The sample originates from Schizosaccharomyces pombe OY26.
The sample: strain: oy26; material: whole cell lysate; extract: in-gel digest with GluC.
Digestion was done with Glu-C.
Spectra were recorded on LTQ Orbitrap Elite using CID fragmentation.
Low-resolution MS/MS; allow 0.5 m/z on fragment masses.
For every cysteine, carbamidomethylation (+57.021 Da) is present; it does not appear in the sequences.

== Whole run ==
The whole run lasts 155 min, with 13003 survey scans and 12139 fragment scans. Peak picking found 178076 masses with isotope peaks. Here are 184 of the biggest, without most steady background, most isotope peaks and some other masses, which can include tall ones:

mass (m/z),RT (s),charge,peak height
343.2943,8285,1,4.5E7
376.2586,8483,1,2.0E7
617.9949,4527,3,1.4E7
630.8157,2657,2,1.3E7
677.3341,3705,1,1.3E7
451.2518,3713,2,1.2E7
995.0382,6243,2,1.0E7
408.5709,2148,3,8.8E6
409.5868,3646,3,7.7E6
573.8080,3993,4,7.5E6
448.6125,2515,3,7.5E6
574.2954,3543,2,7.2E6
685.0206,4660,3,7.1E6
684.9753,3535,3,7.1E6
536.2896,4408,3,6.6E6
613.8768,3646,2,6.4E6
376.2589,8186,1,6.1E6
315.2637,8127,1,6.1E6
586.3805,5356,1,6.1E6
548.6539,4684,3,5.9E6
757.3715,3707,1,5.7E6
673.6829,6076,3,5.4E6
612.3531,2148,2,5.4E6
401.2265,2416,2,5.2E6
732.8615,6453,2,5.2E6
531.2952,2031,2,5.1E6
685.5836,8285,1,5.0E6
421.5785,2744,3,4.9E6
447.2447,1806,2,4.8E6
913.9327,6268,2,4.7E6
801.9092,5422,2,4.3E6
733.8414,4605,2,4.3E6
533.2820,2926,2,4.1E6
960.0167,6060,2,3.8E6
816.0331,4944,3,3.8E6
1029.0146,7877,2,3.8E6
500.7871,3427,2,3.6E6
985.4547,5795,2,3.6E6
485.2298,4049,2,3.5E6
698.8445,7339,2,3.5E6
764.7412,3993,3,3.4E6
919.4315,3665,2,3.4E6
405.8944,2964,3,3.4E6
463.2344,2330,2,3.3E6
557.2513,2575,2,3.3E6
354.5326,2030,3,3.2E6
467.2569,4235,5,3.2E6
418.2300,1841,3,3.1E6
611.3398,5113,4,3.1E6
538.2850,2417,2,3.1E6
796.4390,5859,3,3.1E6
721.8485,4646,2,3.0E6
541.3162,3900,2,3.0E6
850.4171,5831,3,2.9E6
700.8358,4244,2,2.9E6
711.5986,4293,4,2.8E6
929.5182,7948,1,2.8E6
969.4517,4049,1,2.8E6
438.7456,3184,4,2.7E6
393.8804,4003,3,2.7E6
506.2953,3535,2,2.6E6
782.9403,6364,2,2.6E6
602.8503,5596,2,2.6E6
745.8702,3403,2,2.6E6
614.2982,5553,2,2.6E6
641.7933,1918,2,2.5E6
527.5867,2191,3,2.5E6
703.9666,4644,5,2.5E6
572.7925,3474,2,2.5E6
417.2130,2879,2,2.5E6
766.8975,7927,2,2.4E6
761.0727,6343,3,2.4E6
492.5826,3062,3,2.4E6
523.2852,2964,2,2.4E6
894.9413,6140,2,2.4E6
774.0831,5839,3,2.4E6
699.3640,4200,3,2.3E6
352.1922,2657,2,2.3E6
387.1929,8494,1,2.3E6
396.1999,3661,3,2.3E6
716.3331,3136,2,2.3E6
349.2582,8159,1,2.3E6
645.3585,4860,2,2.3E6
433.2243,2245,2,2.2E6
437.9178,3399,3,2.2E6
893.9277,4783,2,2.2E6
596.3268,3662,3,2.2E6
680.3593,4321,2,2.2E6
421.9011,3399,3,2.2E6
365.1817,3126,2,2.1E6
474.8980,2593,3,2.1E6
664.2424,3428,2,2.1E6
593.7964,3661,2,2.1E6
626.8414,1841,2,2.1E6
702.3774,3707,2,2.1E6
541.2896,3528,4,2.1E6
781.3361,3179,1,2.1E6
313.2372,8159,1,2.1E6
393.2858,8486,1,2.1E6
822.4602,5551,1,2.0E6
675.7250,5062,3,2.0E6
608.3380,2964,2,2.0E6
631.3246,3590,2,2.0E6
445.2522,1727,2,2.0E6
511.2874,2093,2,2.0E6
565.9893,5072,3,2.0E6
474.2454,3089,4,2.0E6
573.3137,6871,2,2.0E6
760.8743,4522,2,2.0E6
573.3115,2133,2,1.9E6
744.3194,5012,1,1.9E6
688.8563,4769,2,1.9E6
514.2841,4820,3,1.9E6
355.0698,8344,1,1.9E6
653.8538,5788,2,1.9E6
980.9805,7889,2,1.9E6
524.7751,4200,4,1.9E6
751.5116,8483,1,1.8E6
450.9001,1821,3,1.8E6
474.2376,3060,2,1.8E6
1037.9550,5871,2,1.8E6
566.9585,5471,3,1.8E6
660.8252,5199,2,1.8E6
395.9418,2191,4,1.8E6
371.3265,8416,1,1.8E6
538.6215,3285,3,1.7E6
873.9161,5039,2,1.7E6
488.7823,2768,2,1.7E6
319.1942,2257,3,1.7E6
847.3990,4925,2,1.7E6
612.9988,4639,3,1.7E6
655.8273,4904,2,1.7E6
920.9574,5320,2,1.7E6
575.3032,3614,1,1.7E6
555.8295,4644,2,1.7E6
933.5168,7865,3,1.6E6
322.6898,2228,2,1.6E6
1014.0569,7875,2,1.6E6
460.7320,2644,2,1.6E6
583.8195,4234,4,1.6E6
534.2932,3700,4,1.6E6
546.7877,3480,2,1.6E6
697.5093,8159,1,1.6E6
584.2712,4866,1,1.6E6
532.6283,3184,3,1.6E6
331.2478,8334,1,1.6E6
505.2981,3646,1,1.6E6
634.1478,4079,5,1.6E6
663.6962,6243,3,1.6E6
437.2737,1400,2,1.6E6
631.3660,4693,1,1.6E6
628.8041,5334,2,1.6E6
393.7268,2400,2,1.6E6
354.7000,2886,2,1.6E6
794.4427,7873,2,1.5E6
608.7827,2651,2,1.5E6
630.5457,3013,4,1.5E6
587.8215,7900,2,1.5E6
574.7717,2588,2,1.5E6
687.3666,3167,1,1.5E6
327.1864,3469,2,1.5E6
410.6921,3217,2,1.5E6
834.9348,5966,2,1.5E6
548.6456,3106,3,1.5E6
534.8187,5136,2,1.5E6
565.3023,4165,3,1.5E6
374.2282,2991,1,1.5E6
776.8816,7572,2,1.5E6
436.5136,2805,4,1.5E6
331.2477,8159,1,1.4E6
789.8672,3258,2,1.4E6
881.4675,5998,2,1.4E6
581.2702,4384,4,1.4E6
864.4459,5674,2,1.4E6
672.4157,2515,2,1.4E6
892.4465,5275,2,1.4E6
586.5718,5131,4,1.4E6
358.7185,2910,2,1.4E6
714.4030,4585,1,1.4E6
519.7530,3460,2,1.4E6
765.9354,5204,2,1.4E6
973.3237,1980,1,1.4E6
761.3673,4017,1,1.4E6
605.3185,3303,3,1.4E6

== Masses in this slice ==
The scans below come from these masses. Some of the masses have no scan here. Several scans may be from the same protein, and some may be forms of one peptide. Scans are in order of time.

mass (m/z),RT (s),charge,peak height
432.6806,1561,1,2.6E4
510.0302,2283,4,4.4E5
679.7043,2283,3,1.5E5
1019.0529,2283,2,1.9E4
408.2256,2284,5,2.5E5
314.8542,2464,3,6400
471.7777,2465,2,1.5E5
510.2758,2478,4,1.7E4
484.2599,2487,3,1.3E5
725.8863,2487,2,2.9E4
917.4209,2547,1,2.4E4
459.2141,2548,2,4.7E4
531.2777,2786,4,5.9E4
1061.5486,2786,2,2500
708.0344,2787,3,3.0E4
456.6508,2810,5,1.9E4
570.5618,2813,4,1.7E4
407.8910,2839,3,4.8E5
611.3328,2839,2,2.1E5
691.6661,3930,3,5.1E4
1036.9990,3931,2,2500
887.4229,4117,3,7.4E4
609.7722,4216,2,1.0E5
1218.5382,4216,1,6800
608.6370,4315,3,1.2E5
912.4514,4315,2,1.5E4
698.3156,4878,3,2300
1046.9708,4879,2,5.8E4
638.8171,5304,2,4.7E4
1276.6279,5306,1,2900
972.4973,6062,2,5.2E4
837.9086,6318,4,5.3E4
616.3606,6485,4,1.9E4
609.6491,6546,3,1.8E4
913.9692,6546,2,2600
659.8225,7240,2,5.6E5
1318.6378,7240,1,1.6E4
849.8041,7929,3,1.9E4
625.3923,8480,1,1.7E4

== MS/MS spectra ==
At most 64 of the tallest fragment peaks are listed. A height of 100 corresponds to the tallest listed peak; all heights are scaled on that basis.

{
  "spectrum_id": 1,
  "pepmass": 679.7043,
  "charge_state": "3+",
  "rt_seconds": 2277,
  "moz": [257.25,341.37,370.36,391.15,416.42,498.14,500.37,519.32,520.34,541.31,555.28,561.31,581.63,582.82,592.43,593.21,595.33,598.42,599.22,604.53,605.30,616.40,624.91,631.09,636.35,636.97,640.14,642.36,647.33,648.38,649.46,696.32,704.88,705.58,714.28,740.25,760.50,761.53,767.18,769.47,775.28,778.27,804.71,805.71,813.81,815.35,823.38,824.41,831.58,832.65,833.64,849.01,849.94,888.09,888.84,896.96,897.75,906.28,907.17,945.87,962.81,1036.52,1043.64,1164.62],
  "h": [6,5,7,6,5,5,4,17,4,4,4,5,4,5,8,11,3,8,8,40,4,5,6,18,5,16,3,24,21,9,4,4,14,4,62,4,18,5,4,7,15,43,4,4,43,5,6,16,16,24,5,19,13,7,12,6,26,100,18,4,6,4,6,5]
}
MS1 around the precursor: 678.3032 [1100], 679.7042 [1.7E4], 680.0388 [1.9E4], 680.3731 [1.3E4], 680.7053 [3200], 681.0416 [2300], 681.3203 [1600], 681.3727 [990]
Suggested sequence: IINAAKGSSNSYAIKKKDE
Posterior probability: 0.99
Ion assignments: 341.37 = b3, 391.15 = y3, 416.42 = y7(2+), 519.32 = y4, 520.34 = y4 13C, 541.31 = y9(2+), 598.42 = y10(2+), 647.33 = y5, 648.38 = y5 13C, 704.88 = y13-18(2+), 714.28 = y13(2+), 760.50 = y6, 761.53 = y6 13C, 778.27 = y14(2+), 813.81 = y15(2+), 824.41 = b16(2+) or b9-18, 831.58 = y7, 849.01 = y16(2+), 888.09 = b17(2+), 906.28 = y17(2+), 962.81 = y18(2+), 1043.64 = b11

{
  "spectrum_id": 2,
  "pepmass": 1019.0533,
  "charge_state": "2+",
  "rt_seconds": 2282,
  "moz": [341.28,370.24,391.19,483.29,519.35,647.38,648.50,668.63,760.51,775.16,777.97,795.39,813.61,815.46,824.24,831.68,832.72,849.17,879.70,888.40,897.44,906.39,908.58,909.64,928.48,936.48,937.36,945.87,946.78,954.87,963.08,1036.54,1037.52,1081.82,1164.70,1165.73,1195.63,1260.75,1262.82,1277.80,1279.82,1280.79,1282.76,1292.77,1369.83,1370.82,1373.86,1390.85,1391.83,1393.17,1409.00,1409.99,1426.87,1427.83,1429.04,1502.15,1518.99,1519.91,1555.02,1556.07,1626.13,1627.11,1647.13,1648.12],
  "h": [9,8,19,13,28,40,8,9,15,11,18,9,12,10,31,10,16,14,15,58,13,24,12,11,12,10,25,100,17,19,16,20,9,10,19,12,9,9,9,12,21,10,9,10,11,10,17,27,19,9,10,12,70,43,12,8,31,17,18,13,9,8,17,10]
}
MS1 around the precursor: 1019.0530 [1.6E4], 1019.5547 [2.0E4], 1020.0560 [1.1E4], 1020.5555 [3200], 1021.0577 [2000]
Same neutral mass as scan 1, in a different charge state and at about the same time. Shared peaks include that scan's y3, y4, y5, y6, y7, y14(2+), y16(2+) and y17(2+).
Suggested sequence: IINAAKGSSNSYAIKKKDE
Posterior probability: 0.99
Ion assignments: 341.28 = b3, 391.19 = y3, 483.29 = b5, 519.35 = y4, 647.38 = y5, 648.50 = y5 13C, 668.63 = b7, 760.51 = y6, 777.97 = y14(2+), 813.61 = y7-18 or y15(2+), 824.24 = b16(2+), 831.68 = y7, 849.17 = y16(2+), 888.40 = b17(2+), 906.39 = y17(2+), 945.87 = b18(2+), 1081.82 = y9, 1195.63 = y10, 1260.75 = b13-17, 1277.80 = b13, 1282.76 = y11, 1369.83 = y12, 1370.82 = y12 13C, 1373.86 = b14-17, 1390.85 = b14, 1391.83 = b14 13C, 1426.87 = y13, 1427.83 = y13 13C, 1502.15 = b15-17, 1518.99 = b15, 1519.91 = b15 13C, 1555.02 = y14, 1556.07 = y14 13C, 1626.13 = y15, 1627.11 = y15 13C, 1647.13 = b16, 1648.12 = b16 13C

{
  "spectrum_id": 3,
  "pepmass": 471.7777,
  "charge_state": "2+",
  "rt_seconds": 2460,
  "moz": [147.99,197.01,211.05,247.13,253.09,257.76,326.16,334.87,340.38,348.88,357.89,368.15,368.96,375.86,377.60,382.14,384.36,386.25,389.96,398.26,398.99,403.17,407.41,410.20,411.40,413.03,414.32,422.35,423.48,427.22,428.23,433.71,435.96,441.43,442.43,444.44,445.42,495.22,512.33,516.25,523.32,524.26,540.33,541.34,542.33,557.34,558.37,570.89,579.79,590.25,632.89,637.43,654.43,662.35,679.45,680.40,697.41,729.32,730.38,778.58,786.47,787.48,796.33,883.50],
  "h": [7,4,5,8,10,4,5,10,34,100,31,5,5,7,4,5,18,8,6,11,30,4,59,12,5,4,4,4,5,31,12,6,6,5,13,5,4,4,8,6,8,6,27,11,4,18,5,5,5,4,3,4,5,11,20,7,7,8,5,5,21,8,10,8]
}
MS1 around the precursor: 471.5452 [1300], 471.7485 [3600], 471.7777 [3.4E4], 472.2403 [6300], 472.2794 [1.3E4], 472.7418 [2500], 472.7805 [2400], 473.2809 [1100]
Suggested sequence: RGGGVLRVE
Posterior probability: 0.99
Ion assignments: 147.99 = y1, 197.01 = b2-17, 247.13 = y2, 253.09 = b3-18, 348.88 = b7(2+), 386.25 = y3-17, 398.26 = b8(2+), 403.17 = y3, 410.20 = b5-17, 427.22 = b5, 428.23 = b5 13C, 512.33 = a6, 516.25 = y4, 523.32 = b6-17, 540.33 = b6, 541.34 = b6 13C, 654.43 = y6-18, 679.45 = b7-17, 680.40 = b7-17 13C, 729.32 = y7, 730.38 = y7 13C, 786.47 = y8, 787.48 = y8 13C

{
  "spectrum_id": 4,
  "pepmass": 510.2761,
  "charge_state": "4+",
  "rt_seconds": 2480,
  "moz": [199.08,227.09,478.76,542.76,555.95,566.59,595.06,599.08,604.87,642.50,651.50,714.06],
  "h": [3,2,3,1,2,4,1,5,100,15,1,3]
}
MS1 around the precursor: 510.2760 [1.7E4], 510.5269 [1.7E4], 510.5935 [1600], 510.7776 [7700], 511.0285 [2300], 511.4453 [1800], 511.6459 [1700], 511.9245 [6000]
Suggested sequence: IINAAKGSSN[Deamidated]SYAIKKKDE
Posterior probability: 0.50
Could also be: IIN[Deamidated]AAKGSSNSYAIKKKDE - 0.15; something unlisted - 0.35
The site of the modification is ambiguous.
Ion assignments (best match): 199.08 = a2, 227.09 = b2, 566.59 = y16(3+), 642.50 = y11(2+) or y18(3+)

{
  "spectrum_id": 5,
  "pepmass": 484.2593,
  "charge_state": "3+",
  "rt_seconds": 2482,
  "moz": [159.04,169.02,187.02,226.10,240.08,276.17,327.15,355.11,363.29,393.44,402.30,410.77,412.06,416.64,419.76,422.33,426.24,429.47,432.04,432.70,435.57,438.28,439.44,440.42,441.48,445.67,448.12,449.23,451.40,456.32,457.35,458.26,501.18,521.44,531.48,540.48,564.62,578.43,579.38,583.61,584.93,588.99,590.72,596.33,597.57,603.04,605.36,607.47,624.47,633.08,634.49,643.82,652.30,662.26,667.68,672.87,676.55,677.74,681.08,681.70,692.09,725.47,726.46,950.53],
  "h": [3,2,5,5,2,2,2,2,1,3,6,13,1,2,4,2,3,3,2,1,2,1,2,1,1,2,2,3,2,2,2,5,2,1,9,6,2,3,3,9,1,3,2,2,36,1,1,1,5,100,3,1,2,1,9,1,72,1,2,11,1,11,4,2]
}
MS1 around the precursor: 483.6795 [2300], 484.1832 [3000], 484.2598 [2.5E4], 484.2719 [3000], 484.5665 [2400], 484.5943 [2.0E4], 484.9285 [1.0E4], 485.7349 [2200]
Suggested sequence: VSANEPQPRPVKE
Posterior probability: 0.99
Ion assignments: 159.04 = a2, 187.02 = b2, 240.08 = b3-18, 451.40 = y12(3+), 501.18 = b5, 531.48 = y9-18(2+), 540.48 = y9(2+), 597.57 = y10(2+), 633.08 = y11(2+), 667.68 = y12-18(2+) or y12-17(2+), 676.55 = y12(2+), 725.47 = y6

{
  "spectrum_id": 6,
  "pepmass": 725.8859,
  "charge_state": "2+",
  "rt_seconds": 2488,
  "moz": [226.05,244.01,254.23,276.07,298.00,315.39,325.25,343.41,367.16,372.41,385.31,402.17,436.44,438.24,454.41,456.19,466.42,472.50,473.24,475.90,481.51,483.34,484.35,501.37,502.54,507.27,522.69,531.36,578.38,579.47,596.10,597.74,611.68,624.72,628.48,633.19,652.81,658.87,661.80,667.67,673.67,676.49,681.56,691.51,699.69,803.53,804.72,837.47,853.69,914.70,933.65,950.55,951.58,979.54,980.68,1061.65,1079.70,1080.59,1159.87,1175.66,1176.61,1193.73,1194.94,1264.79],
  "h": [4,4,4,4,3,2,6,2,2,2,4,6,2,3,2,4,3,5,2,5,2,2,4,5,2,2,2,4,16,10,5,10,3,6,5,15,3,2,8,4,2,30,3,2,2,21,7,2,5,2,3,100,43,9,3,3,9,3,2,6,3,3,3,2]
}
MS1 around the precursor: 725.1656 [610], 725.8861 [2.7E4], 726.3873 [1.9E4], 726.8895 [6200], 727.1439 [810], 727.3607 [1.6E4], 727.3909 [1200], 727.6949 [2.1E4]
The same neutral mass as scan 5, at another charge and at about the same time. Shared peaks include that scan's b5, y10(2+), y11(2+) and y12(2+).
Suggested sequence: VSANEPQPRPVKE
Posterior probability: 0.99
Ion assignments: 276.07 = y2, 454.41 = y4-18, 472.50 = y4, 475.90 = y8(2+), 483.34 = b5-18, 484.35 = b5-17, 501.37 = b5, 502.54 = b5 13C, 597.74 = y10(2+), 628.48 = y5, 633.19 = y11(2+), 676.49 = y12(2+), 853.69 = y7, 933.65 = y8-17, 950.55 = y8, 951.58 = y8 13C, 979.54 = b9, 980.68 = b9 13C, 1061.65 = y9-18, 1079.70 = y9, 1080.59 = y9 13C, 1193.73 = y10

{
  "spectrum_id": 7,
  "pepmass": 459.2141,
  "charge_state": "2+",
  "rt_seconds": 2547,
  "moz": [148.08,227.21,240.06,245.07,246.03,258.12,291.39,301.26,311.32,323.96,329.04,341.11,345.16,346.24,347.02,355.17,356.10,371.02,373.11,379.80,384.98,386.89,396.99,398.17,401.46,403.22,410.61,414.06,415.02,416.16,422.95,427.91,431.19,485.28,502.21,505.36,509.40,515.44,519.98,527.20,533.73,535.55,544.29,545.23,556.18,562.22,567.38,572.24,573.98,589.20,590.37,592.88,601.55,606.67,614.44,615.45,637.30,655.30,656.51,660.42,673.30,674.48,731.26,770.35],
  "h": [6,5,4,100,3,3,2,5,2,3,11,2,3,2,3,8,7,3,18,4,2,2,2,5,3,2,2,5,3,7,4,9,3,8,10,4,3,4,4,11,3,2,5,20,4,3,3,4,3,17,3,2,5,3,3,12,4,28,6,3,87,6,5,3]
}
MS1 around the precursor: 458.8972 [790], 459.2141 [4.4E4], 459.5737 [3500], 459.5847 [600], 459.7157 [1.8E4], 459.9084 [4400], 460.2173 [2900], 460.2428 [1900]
Suggested sequence: VSAASEQPE
Posterior probability: 0.99
Ion assignments: 148.08 = y1, 240.06 = b3-18, 245.07 = y2, 258.12 = b3, 329.04 = b4, 355.17 = y3-18, 373.11 = y3, 398.17 = b5-18, 416.16 = b5, 502.21 = y4, 527.20 = b6-18, 545.23 = b6, 589.20 = y5, 590.37 = y5 13C, 655.30 = b7-18, 673.30 = b7, 674.48 = b7 13C, 731.26 = y7, 770.35 = b8

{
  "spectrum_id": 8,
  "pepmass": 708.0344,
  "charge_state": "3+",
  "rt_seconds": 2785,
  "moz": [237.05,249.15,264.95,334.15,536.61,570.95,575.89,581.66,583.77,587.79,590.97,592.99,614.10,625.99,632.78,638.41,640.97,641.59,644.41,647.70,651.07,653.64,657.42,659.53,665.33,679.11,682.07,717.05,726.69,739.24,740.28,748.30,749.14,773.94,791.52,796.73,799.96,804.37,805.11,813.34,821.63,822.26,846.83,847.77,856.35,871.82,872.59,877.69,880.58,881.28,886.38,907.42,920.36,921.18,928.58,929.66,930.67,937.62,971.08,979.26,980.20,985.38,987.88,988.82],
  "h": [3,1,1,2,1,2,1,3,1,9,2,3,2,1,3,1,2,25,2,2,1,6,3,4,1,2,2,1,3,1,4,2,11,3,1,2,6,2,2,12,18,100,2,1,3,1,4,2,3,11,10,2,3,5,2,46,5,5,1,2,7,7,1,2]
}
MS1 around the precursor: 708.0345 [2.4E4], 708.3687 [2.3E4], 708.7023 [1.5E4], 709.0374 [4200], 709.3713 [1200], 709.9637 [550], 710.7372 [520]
Suggested sequence: YTSKPLAANRQRSTADLTE
Posterior probability: 0.90
Ion assignments: 237.05 = a2, 587.79 = b16(3+), 813.34 = y15-18(2+) or y15-17(2+), 822.26 = y15(2+), 881.28 = b16(2+), 886.38 = y16(2+), 929.66 = y17(2+), 937.62 = b17(2+), 980.20 = y18(2+)

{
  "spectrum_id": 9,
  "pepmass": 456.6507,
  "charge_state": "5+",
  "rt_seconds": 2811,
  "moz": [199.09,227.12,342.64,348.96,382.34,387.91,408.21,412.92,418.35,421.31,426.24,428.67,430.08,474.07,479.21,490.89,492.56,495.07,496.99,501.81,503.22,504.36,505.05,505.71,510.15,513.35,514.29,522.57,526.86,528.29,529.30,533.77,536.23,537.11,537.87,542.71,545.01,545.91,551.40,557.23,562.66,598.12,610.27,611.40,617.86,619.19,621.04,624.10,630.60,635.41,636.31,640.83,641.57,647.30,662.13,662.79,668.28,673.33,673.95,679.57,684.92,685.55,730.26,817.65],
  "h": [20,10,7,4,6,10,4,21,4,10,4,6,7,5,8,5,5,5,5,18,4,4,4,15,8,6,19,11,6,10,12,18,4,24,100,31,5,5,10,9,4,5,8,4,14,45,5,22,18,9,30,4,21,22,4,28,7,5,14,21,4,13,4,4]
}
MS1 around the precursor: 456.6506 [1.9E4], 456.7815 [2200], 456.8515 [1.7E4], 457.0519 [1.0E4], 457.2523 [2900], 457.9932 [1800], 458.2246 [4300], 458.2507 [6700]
Suggested sequence: IINAAKGSSNSYAIKKKDELE
Posterior probability: 0.99
Ion assignments: 199.09 = a2, 227.12 = b2, 479.21 = b10(2+), 501.81 = y8(2+), 522.57 = b11(2+), 557.23 = y15(3+), 619.19 = y10(2+), 647.30 = y18(3+), 662.79 = y11(2+), 668.28 = b7, 673.95 = b19(3+)

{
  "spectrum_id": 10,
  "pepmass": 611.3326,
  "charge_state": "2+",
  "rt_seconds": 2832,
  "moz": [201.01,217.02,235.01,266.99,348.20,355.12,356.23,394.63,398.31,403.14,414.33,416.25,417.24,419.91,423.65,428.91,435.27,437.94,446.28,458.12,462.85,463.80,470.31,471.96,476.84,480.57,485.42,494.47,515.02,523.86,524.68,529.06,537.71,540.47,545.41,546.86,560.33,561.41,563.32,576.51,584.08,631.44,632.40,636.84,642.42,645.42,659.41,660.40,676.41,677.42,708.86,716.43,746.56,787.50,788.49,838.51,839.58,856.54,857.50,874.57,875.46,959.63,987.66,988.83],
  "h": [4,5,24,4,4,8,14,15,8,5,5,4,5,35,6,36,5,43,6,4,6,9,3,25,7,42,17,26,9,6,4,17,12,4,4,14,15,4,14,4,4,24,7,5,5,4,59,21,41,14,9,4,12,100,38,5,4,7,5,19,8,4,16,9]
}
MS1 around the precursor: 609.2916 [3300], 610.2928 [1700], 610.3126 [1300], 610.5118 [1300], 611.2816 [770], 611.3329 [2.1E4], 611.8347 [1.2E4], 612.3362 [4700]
Suggested sequence: AAFRNVKSISE
Posterior probability: 0.99
Ion assignments: 217.02 = y2-18, 235.01 = y2, 348.20 = y3, 417.24 = y4-18, 435.27 = y4, 437.94 = b8(2+), 446.28 = b4, 494.47 = b9(2+), 540.47 = y9(2+), 545.41 = y5-18, 560.33 = b5, 561.41 = b5 13C, 563.32 = y5, 631.44 = a6, 642.42 = b6-17, 645.42 = y6-17, 659.41 = b6, 660.40 = b6 13C, 787.50 = b7, 788.49 = b7 13C, 856.54 = b8-18, 874.57 = b8, 875.46 = b8 13C, 959.63 = a9, 987.66 = b9, 988.83 = b9 13C

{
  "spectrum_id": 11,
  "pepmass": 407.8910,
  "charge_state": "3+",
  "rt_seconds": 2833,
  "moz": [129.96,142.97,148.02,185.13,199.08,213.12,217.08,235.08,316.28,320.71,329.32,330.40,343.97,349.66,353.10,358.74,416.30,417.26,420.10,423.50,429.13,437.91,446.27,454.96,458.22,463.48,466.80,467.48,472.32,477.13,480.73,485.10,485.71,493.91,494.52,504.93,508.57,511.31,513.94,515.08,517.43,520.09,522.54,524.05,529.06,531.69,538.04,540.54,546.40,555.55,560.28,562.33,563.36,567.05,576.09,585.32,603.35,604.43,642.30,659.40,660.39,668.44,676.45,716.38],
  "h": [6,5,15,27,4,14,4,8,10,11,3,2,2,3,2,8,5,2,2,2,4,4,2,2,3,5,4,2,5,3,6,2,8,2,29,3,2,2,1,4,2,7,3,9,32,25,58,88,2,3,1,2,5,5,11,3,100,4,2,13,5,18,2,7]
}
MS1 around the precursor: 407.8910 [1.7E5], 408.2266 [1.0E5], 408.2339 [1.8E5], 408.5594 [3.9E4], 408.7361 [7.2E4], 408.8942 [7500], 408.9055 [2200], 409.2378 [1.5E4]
The same neutral mass as scan 10, at another charge and at about the same time. Shared peaks include that scan's b5, b6, b8(2+), b9(2+), y2, y5 and y9(2+).
Suggested sequence: AAFRNVKSISE
Posterior probability: 0.99
Ion assignments: 142.97 = b2, 148.02 = y1, 217.08 = y2-18, 235.08 = y2, 437.91 = b8(2+), 466.80 = y8(2+), 494.52 = b9(2+), 529.06 = b10-18(2+), 538.04 = b10(2+), 540.54 = y9(2+), 560.28 = b5, 563.36 = y5, 576.09 = y10(2+), 659.40 = b6, 660.39 = b6 13C

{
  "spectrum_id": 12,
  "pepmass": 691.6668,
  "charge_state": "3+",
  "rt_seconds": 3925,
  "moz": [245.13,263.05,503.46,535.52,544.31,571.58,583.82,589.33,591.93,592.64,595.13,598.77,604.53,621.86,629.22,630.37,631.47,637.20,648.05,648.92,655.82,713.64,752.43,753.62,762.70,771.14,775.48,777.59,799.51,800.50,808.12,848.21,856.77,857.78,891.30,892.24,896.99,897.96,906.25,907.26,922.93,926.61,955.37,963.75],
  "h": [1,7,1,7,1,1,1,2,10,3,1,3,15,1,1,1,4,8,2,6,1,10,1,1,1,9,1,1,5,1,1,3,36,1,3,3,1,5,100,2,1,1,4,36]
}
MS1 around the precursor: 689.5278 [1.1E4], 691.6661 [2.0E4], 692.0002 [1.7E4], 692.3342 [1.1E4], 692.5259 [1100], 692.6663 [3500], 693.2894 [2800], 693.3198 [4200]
Suggested sequence: DLSRSPSRAVLNEDGNVDE
Posterior probability: 0.99
Ion assignments: 263.05 = y2, 535.52 = b10(2+), 591.93 = b11(2+), 604.53 = b17(3+), 648.92 = b12(2+), 713.64 = b13(2+), 771.14 = b14(2+), 799.51 = b15(2+), 856.77 = b16(2+), 891.30 = y8, 906.25 = b17(2+), 963.75 = b18(2+)

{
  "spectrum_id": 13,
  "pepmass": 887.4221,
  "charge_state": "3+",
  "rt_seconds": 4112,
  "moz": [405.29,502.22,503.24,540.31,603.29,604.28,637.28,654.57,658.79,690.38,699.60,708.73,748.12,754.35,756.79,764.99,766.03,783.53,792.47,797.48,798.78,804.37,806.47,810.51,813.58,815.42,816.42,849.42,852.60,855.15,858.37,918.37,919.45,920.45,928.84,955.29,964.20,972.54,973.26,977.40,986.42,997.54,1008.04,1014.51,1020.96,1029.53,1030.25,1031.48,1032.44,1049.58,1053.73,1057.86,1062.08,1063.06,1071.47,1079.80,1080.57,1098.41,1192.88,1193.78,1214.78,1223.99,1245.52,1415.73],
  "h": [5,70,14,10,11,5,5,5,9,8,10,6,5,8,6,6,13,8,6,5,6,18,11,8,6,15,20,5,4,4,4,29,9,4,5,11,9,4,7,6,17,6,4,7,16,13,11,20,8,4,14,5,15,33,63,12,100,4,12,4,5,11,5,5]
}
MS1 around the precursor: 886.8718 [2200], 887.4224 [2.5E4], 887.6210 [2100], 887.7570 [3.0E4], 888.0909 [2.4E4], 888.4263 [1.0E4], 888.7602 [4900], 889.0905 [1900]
Suggested sequence: DVPKSQVGGETDTTDVINNSTPKEE
Posterior probability: 0.99
Ion assignments: 405.29 = y3, 502.22 = y4, 503.24 = y4 13C, 603.29 = y5, 604.28 = y5 13C, 637.28 = b6-18, 690.38 = y6, 699.60 = b14-18(2+), 754.35 = b7, 756.79 = b15-18(2+), 766.03 = b15(2+), 804.37 = y7, 806.47 = b16-18(2+), 815.42 = b16(2+), 816.42 = y23(3+), 918.37 = y8, 919.45 = y8 13C, 928.84 = b18(2+), 986.42 = b19(2+), 997.54 = b10, 1014.51 = y9-17, 1020.96 = b20-17(2+) or b20-18(2+), 1029.53 = b20(2+), 1031.48 = y9, 1032.44 = y9 13C, 1071.47 = b21-18(2+) or b21-17(2+), 1079.80 = b21(2+), 1098.41 = b11, 1192.88 = b23(2+), 1223.99 = y23(2+), 1245.52 = y11, 1415.73 = b14

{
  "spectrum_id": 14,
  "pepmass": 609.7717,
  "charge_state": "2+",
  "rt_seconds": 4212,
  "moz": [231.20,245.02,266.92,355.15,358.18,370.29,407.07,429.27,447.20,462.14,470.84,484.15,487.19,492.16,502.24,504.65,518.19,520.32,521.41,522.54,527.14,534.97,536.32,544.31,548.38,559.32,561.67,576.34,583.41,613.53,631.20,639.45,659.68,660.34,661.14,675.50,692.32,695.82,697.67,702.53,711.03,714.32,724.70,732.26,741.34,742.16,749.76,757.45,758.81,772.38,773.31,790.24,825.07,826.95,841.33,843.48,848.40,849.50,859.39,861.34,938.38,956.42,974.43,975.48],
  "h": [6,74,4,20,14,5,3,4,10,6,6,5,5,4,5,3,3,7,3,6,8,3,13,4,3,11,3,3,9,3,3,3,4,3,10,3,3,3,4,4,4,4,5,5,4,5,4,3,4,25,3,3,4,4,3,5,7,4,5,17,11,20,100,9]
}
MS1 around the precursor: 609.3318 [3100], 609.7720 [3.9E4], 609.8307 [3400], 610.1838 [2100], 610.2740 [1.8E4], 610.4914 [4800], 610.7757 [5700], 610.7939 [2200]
Suggested sequence: TEESPSTELPE
Posterior probability: 0.99
Ion assignments: 231.20 = b2, 245.02 = y2, 358.18 = y3, 447.20 = b4, 487.19 = y4, 544.31 = b5, 631.20 = b6, 714.32 = b7-18, 732.26 = b7, 772.38 = y7, 773.31 = y7 13C, 841.33 = y8-18, 859.39 = y8, 861.34 = b8, 956.42 = b9-18, 974.43 = b9, 975.48 = b9 13C

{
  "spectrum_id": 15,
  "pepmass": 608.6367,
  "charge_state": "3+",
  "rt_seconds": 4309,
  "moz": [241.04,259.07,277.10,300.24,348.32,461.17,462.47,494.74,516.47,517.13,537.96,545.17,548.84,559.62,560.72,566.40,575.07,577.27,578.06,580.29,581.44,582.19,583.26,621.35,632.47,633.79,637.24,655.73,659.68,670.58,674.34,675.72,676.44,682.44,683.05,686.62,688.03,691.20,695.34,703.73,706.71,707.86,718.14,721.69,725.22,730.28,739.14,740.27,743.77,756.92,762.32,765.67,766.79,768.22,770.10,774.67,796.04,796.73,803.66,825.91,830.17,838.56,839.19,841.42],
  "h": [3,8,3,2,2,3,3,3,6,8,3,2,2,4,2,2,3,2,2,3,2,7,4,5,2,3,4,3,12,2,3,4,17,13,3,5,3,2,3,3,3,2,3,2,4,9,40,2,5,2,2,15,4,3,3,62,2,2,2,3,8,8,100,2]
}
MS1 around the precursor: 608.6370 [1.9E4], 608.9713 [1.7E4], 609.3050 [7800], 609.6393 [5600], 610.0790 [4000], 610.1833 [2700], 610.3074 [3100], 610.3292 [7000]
Suggested sequence: AAFRNVKSISECLAEE
Posterior probability: 0.99
Ion assignments: 259.07 = y2-18, 277.10 = y2, 461.17 = y4, 621.35 = y5, 682.44 = b12(2+), 730.28 = b13-18(2+) or b13-17(2+), 739.14 = b13(2+), 765.67 = b14-18(2+), 774.67 = b14(2+), 830.17 = b15-18(2+), 839.19 = b15(2+)

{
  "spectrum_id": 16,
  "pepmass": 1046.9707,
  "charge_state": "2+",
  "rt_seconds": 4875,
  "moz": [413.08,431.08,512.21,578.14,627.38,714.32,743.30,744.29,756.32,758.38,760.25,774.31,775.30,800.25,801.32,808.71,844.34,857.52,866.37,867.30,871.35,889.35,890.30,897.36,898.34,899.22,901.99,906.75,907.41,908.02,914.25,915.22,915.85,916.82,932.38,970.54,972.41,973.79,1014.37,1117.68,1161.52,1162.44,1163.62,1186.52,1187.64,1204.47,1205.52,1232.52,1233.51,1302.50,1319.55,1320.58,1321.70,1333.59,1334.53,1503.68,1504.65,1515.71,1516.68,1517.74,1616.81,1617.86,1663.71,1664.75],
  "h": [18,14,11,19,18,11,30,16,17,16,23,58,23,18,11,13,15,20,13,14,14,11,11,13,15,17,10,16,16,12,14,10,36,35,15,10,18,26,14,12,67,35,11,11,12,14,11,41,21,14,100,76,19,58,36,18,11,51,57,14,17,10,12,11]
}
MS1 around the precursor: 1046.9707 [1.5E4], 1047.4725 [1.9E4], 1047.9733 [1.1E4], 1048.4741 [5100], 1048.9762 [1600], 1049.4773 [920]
Suggested sequence: SDNICGLTAGKSDPVTDVDE
Posterior probability: 0.99
Ion assignments: 413.08 = b4-17, 578.14 = y5, 743.30 = b7-17, 744.29 = b7-17 13C, 756.32 = y7-18, 758.38 = b15(2+), 760.25 = b7, 774.31 = y7, 775.30 = y7 13C, 844.34 = b8-17, 866.37 = b17(2+), 871.35 = y8-18, 889.35 = y8, 915.85 = b18(2+), 932.38 = b9, 972.41 = b10-17, 1161.52 = y11, 1162.44 = y11 13C, 1186.52 = b12-18, 1204.47 = b12, 1205.52 = b12 13C, 1232.52 = y12, 1233.51 = y12 13C, 1302.50 = b13-17, 1319.55 = b13, 1320.58 = b13 13C, 1333.59 = y13, 1334.53 = y13 13C, 1503.68 = y15, 1504.65 = y15 13C, 1515.71 = b15, 1516.68 = b15 13C, 1616.81 = b16, 1617.86 = b16 13C, 1663.71 = y16, 1664.75 = y16 13C

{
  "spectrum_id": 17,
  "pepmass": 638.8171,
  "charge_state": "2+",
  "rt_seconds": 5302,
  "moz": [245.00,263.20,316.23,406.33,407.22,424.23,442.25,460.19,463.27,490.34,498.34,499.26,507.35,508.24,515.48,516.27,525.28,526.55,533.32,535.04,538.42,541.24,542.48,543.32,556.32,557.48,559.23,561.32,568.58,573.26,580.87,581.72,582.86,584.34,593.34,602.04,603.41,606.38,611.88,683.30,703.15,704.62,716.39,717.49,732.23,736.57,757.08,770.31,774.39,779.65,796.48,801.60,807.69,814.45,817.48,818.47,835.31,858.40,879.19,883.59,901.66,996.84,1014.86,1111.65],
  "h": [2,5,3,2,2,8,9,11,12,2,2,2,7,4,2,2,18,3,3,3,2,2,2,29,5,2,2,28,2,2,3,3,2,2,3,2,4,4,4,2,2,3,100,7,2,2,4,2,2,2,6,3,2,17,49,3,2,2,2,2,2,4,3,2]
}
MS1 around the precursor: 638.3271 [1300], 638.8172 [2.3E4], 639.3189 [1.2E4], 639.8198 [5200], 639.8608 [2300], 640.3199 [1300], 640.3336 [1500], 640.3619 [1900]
Suggested sequence: ATSSLTPGVSLDE
Posterior probability: 0.90
Ion assignments: 263.20 = y2, 442.25 = b5-18, 460.19 = b5, 463.27 = y4, 533.32 = a6, 543.32 = b6-18, 561.32 = b6, 716.39 = y7, 717.49 = y7 13C, 796.48 = b9-18, 814.45 = b9, 817.48 = y8, 818.47 = y8 13C, 883.59 = b10-18, 901.66 = b10

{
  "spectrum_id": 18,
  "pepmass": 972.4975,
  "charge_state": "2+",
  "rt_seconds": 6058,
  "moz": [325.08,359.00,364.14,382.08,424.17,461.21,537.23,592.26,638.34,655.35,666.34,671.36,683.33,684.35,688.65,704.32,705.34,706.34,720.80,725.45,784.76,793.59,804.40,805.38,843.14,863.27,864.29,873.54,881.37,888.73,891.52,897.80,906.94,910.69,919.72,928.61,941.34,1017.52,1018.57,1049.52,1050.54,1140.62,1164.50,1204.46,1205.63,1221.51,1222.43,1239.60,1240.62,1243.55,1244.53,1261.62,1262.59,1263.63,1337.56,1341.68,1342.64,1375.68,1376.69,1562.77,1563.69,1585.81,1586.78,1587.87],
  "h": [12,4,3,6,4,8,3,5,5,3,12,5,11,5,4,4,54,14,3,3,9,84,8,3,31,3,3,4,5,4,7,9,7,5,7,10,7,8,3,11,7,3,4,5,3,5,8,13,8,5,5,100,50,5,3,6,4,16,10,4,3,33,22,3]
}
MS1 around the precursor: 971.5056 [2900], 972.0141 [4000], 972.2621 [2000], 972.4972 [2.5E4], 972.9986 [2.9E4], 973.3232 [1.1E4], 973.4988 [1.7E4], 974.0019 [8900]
Suggested sequence: VCVPLNPDTGSVPLIHPE
Posterior probability: 0.99
Ion assignments: 364.14 = y3-18, 382.08 = y3, 655.35 = a6, 666.34 = b6-17, 683.33 = b6, 684.35 = b6 13C, 705.34 = y6, 706.34 = y6 13C, 793.59 = y15(2+), 804.40 = y7, 805.38 = y7 13C, 843.14 = y16(2+), 873.54 = y8-18, 891.52 = y8, 1049.52 = y10, 1050.54 = y10 13C, 1140.62 = b11, 1164.50 = y11, 1221.51 = b12-18, 1239.60 = b12, 1240.62 = b12 13C, 1243.55 = y12-18, 1244.53 = y12-18 13C, 1261.62 = y12, 1262.59 = y12 13C, 1375.68 = y13, 1376.69 = y13 13C, 1562.77 = b15, 1563.69 = b15 13C, 1585.81 = y15, 1586.78 = y15 13C

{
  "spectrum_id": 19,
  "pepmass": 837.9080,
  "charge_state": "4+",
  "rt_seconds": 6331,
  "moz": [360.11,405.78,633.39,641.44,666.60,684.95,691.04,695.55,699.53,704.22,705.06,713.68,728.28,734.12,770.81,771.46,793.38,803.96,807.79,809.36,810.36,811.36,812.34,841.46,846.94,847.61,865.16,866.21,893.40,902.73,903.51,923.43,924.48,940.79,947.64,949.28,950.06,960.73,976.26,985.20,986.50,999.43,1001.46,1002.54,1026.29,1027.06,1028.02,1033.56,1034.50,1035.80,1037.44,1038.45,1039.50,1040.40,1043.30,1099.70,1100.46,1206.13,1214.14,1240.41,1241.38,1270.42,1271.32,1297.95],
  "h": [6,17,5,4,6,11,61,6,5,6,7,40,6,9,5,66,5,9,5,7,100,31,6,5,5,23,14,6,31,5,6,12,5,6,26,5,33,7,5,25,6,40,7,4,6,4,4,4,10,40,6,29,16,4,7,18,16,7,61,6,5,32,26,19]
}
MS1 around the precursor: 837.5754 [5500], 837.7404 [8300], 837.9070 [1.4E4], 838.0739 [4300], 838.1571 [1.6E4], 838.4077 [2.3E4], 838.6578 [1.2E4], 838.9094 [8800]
Suggested sequence: KGFYTKDGEGTAGLPFDIVSNLDIPNENAHE
Posterior probability: 0.90
Ion assignments: 405.78 = y7(2+), 713.68 = b14(2+), 771.46 = b22(3+), 793.38 = y7-17, 810.36 = y7, 811.36 = y7 13C, 893.40 = b17(2+), 923.43 = y8, 924.48 = y8 13C, 999.43 = b19(2+), 1038.45 = y9, 1039.50 = y9 13C, 1099.70 = b21(2+), 1270.42 = b24(2+)

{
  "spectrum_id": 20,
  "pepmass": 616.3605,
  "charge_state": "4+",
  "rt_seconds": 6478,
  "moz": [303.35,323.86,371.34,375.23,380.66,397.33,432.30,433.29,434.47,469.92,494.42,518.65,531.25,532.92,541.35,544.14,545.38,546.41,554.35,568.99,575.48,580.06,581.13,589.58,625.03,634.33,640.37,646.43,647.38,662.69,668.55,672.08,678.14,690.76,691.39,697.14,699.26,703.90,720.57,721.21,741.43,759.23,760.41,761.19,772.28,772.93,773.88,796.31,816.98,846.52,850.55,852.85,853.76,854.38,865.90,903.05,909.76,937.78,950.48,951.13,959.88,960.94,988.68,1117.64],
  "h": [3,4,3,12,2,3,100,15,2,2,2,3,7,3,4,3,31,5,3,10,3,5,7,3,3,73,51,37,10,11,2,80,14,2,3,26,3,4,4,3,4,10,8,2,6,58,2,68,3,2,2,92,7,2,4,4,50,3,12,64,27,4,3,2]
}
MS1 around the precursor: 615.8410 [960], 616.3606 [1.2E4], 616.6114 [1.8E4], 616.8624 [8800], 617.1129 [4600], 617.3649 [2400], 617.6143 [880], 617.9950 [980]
Suggested sequence: AVDVSPLRRVNQALALITIGARE
Posterior probability: 0.99
Ion assignments: 375.23 = y3, 432.30 = y4, 433.29 = y4 13C, 541.35 = a6, 545.38 = y5, 546.41 = y5 13C, 568.99 = b16(3+), 640.37 = b18(3+), 646.43 = y6, 647.38 = y6 13C, 668.55 = b12(2+), 678.14 = b19(3+), 697.14 = b20(3+), 703.90 = b13(2+), 741.43 = y7-18, 772.93 = b22(3+), 796.31 = b15(2+), 852.85 = b16(2+), 950.48 = b18-18(2+), 959.88 = b18(2+)

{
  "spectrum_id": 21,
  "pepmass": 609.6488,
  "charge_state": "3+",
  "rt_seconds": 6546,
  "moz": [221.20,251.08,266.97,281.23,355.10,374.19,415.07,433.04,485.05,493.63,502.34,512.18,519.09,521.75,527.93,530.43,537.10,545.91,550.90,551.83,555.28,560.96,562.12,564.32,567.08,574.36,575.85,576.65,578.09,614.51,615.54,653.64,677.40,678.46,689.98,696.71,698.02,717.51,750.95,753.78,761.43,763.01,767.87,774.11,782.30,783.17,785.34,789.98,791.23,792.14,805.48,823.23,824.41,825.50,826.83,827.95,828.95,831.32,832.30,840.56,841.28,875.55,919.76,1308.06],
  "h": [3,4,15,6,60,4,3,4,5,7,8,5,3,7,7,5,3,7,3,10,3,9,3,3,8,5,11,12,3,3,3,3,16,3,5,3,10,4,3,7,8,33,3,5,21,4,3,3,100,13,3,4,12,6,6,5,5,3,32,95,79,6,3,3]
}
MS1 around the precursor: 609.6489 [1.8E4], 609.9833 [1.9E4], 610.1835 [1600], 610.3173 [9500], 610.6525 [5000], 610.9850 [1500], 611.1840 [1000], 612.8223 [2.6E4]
Suggested sequence: N[Deamidated]GSIKLFNKFPFEGVE
Posterior probability: 0.95
Ion assignments: 355.10 = b4-18, 502.34 = b9(2+), 560.96 = b15(3+), 575.85 = b10(2+), 614.51 = b6, 677.40 = y6, 678.46 = y6 13C, 698.02 = b12(2+), 761.43 = b7, 782.30 = b14-18(2+) or b14-17(2+), 791.23 = b14(2+), 824.41 = y7, 825.50 = y7 13C, 840.56 = b15(2+), 875.55 = b8

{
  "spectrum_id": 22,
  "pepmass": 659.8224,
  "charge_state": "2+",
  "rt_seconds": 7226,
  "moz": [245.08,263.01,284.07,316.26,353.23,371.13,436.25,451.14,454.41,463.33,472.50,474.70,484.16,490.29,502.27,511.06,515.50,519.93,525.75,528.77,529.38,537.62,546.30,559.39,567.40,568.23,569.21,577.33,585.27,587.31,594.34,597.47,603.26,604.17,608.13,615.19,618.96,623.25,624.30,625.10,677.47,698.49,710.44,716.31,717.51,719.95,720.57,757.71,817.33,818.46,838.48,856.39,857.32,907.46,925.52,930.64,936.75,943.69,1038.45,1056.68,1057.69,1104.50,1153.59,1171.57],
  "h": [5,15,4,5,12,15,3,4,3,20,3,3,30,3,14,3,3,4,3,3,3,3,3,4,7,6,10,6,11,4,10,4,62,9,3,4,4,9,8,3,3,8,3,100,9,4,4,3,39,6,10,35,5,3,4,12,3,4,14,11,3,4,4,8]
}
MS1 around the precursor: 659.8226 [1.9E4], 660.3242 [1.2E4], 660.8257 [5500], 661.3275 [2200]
Relative to scan 17, this peptide measures about 42.01 Da heavier. Recurring here: scan 17's y2, y4, y7 and y8. Moved by the same mass: scan 17's b5 to 502.27, b6 to 603.26, b9 to 856.39.
Suggested sequence: [Acetyl]-ATSSLTPGVSLDE
Posterior probability: 0.99
Ion assignments: 245.08 = y2-18, 263.01 = y2, 284.07 = b3-18, 371.13 = b4-18, 463.33 = y4, 484.16 = b5-18, 502.27 = b5, 585.27 = b6-18, 603.26 = b6, 604.17 = b6 13C, 716.31 = y7, 817.33 = y8, 818.46 = y8 13C, 838.48 = b9-18, 856.39 = b9, 857.32 = b9 13C, 925.52 = b10-18, 930.64 = y9, 1038.45 = b11-18, 1056.68 = b11, 1057.69 = b11 13C, 1104.50 = y11, 1153.59 = b12-18, 1171.57 = b12

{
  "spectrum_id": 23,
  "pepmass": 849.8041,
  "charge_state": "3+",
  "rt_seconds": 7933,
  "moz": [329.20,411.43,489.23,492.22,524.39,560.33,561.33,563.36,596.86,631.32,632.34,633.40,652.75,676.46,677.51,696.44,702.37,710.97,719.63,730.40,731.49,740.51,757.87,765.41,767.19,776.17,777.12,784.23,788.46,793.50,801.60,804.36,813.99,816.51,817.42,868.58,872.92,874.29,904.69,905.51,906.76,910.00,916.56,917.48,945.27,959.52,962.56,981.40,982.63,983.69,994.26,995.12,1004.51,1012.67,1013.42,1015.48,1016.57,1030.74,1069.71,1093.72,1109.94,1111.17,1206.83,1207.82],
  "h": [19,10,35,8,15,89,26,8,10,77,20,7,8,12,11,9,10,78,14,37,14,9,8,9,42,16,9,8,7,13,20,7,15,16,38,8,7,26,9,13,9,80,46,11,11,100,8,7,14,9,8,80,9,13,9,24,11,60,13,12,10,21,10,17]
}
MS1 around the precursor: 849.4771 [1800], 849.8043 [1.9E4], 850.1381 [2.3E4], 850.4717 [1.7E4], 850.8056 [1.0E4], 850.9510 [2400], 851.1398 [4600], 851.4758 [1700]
Suggested sequence: IIALLTDQNPLQVLVDAVAACGPR
Posterior probability: 0.99
Ion assignments: 329.20 = y3, 411.43 = b4, 489.23 = y4, 524.39 = b5, 560.33 = y5, 561.33 = y5 13C, 631.32 = y6, 632.34 = y6 13C, 730.40 = y7, 731.49 = y7 13C, 740.51 = b7, 767.19 = b14(2+), 816.51 = b15(2+), 868.58 = b8, 874.29 = b16(2+), 904.69 = y17(2+), 910.00 = b17(2+), 916.56 = y9, 917.48 = y9 13C, 959.52 = b18(2+), 982.63 = b9, 983.69 = b9 13C, 1012.67 = y19(2+), 1015.48 = y10, 1016.57 = y10 13C

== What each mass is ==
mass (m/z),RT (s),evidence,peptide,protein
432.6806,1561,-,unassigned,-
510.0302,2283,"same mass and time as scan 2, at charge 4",IINAAKGSSNSYAIKKKDE,rps5 (or a close relative)
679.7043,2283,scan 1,IINAAKGSSNSYAIKKKDE,rps5 (or a close relative)
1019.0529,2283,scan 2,IINAAKGSSNSYAIKKKDE,rps5 (or a close relative)
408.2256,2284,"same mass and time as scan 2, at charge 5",IINAAKGSSNSYAIKKKDE,rps5 (or a close relative)
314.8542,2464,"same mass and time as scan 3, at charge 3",RGGGVLRVE,srp1
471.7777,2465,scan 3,RGGGVLRVE,srp1
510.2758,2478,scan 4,IINAAKGSSN[Deamidated]SYAIKKKDE (only a guess),"rps5 (or a close relative), if the peptide is right"
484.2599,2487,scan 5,VSANEPQPRPVKE,SPBC18E5.07
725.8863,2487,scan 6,VSANEPQPRPVKE,SPBC18E5.07
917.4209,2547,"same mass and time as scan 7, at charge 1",VSAASEQPE,srp1
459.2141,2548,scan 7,VSAASEQPE,srp1
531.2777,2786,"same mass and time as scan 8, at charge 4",YTSKPLAANRQRSTADLTE,SPBC18E5.07
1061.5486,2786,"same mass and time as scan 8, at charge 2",YTSKPLAANRQRSTADLTE,SPBC18E5.07
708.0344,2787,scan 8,YTSKPLAANRQRSTADLTE,SPBC18E5.07
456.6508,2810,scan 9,IINAAKGSSNSYAIKKKDELE,rps5 (or a close relative)
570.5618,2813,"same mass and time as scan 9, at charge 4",IINAAKGSSNSYAIKKKDELE,rps5 (or a close relative)
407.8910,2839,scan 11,AAFRNVKSISE,rps5 (or a close relative)
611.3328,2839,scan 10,AAFRNVKSISE,rps5 (or a close relative)
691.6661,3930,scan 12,DLSRSPSRAVLNEDGNVDE,SPBC18E5.07
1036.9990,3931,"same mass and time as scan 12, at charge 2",DLSRSPSRAVLNEDGNVDE,SPBC18E5.07
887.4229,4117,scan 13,DVPKSQVGGETDTTDVINNSTPKEE,SPBC18E5.07
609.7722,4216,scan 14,TEESPSTELPE,SPBC18E5.07
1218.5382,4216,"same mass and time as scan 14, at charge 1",TEESPSTELPE,SPBC18E5.07
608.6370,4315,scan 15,AAFRNVKSISECLAEE,rps5 (or a close relative)
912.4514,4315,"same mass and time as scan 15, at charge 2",AAFRNVKSISECLAEE,rps5 (or a close relative)
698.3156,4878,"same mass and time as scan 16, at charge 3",SDNICGLTAGKSDPVTDVDE,SPBC18E5.07
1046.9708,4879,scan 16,SDNICGLTAGKSDPVTDVDE,SPBC18E5.07
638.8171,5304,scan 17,ATSSLTPGVSLDE,rps5
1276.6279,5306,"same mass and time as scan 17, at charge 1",ATSSLTPGVSLDE,rps5
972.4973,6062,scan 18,VCVPLNPDTGSVPLIHPE,SPBC18E5.07
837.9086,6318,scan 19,KGFYTKDGEGTAGLPFDIVSNLDIPNENAHE,SPBC18E5.07
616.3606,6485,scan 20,AVDVSPLRRVNQALALITIGARE,rps5 (or a close relative)
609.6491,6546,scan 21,N[Deamidated]GSIKLFNKFPFEGVE,rps5
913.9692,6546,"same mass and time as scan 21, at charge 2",N[Deamidated]GSIKLFNKFPFEGVE,rps5
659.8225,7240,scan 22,[Acetyl]-ATSSLTPGVSLDE,rps5
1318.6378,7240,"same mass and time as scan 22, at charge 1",[Acetyl]-ATSSLTPGVSLDE,rps5
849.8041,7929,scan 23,IIALLTDQNPLQVLVDAVAACGPR,rps5 (or a close relative)
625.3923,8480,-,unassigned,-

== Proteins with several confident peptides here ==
- Scans 1, 2, 9, 10, 11, 15, 17, 20, 21, 22 and 23: 8 peptides of Small ribosomal subunit protein uS7A (rps5, O14277). These scans cover residues 2-30, 98-121 and 137-196 of its 203 residues. 6 of the peptides could also come from a close relative. Scan 4 may belong here too.
- Scans 3 and 7: 2 peptides of Pre-mRNA-splicing factor srp1 (srp1, Q10193). These scans cover residues 74-82 and 258-266 of its 275 residues.
- Scans 5, 6, 8, 12, 13, 14, 16, 18 and 19: 8 peptides of Uncharacterized serine-rich protein C18E5.07 (SPBC18E5.07, O94497). These scans cover residues 168-185, 215-233, 263-301, 315-345 and 390-438 of its 615 residues.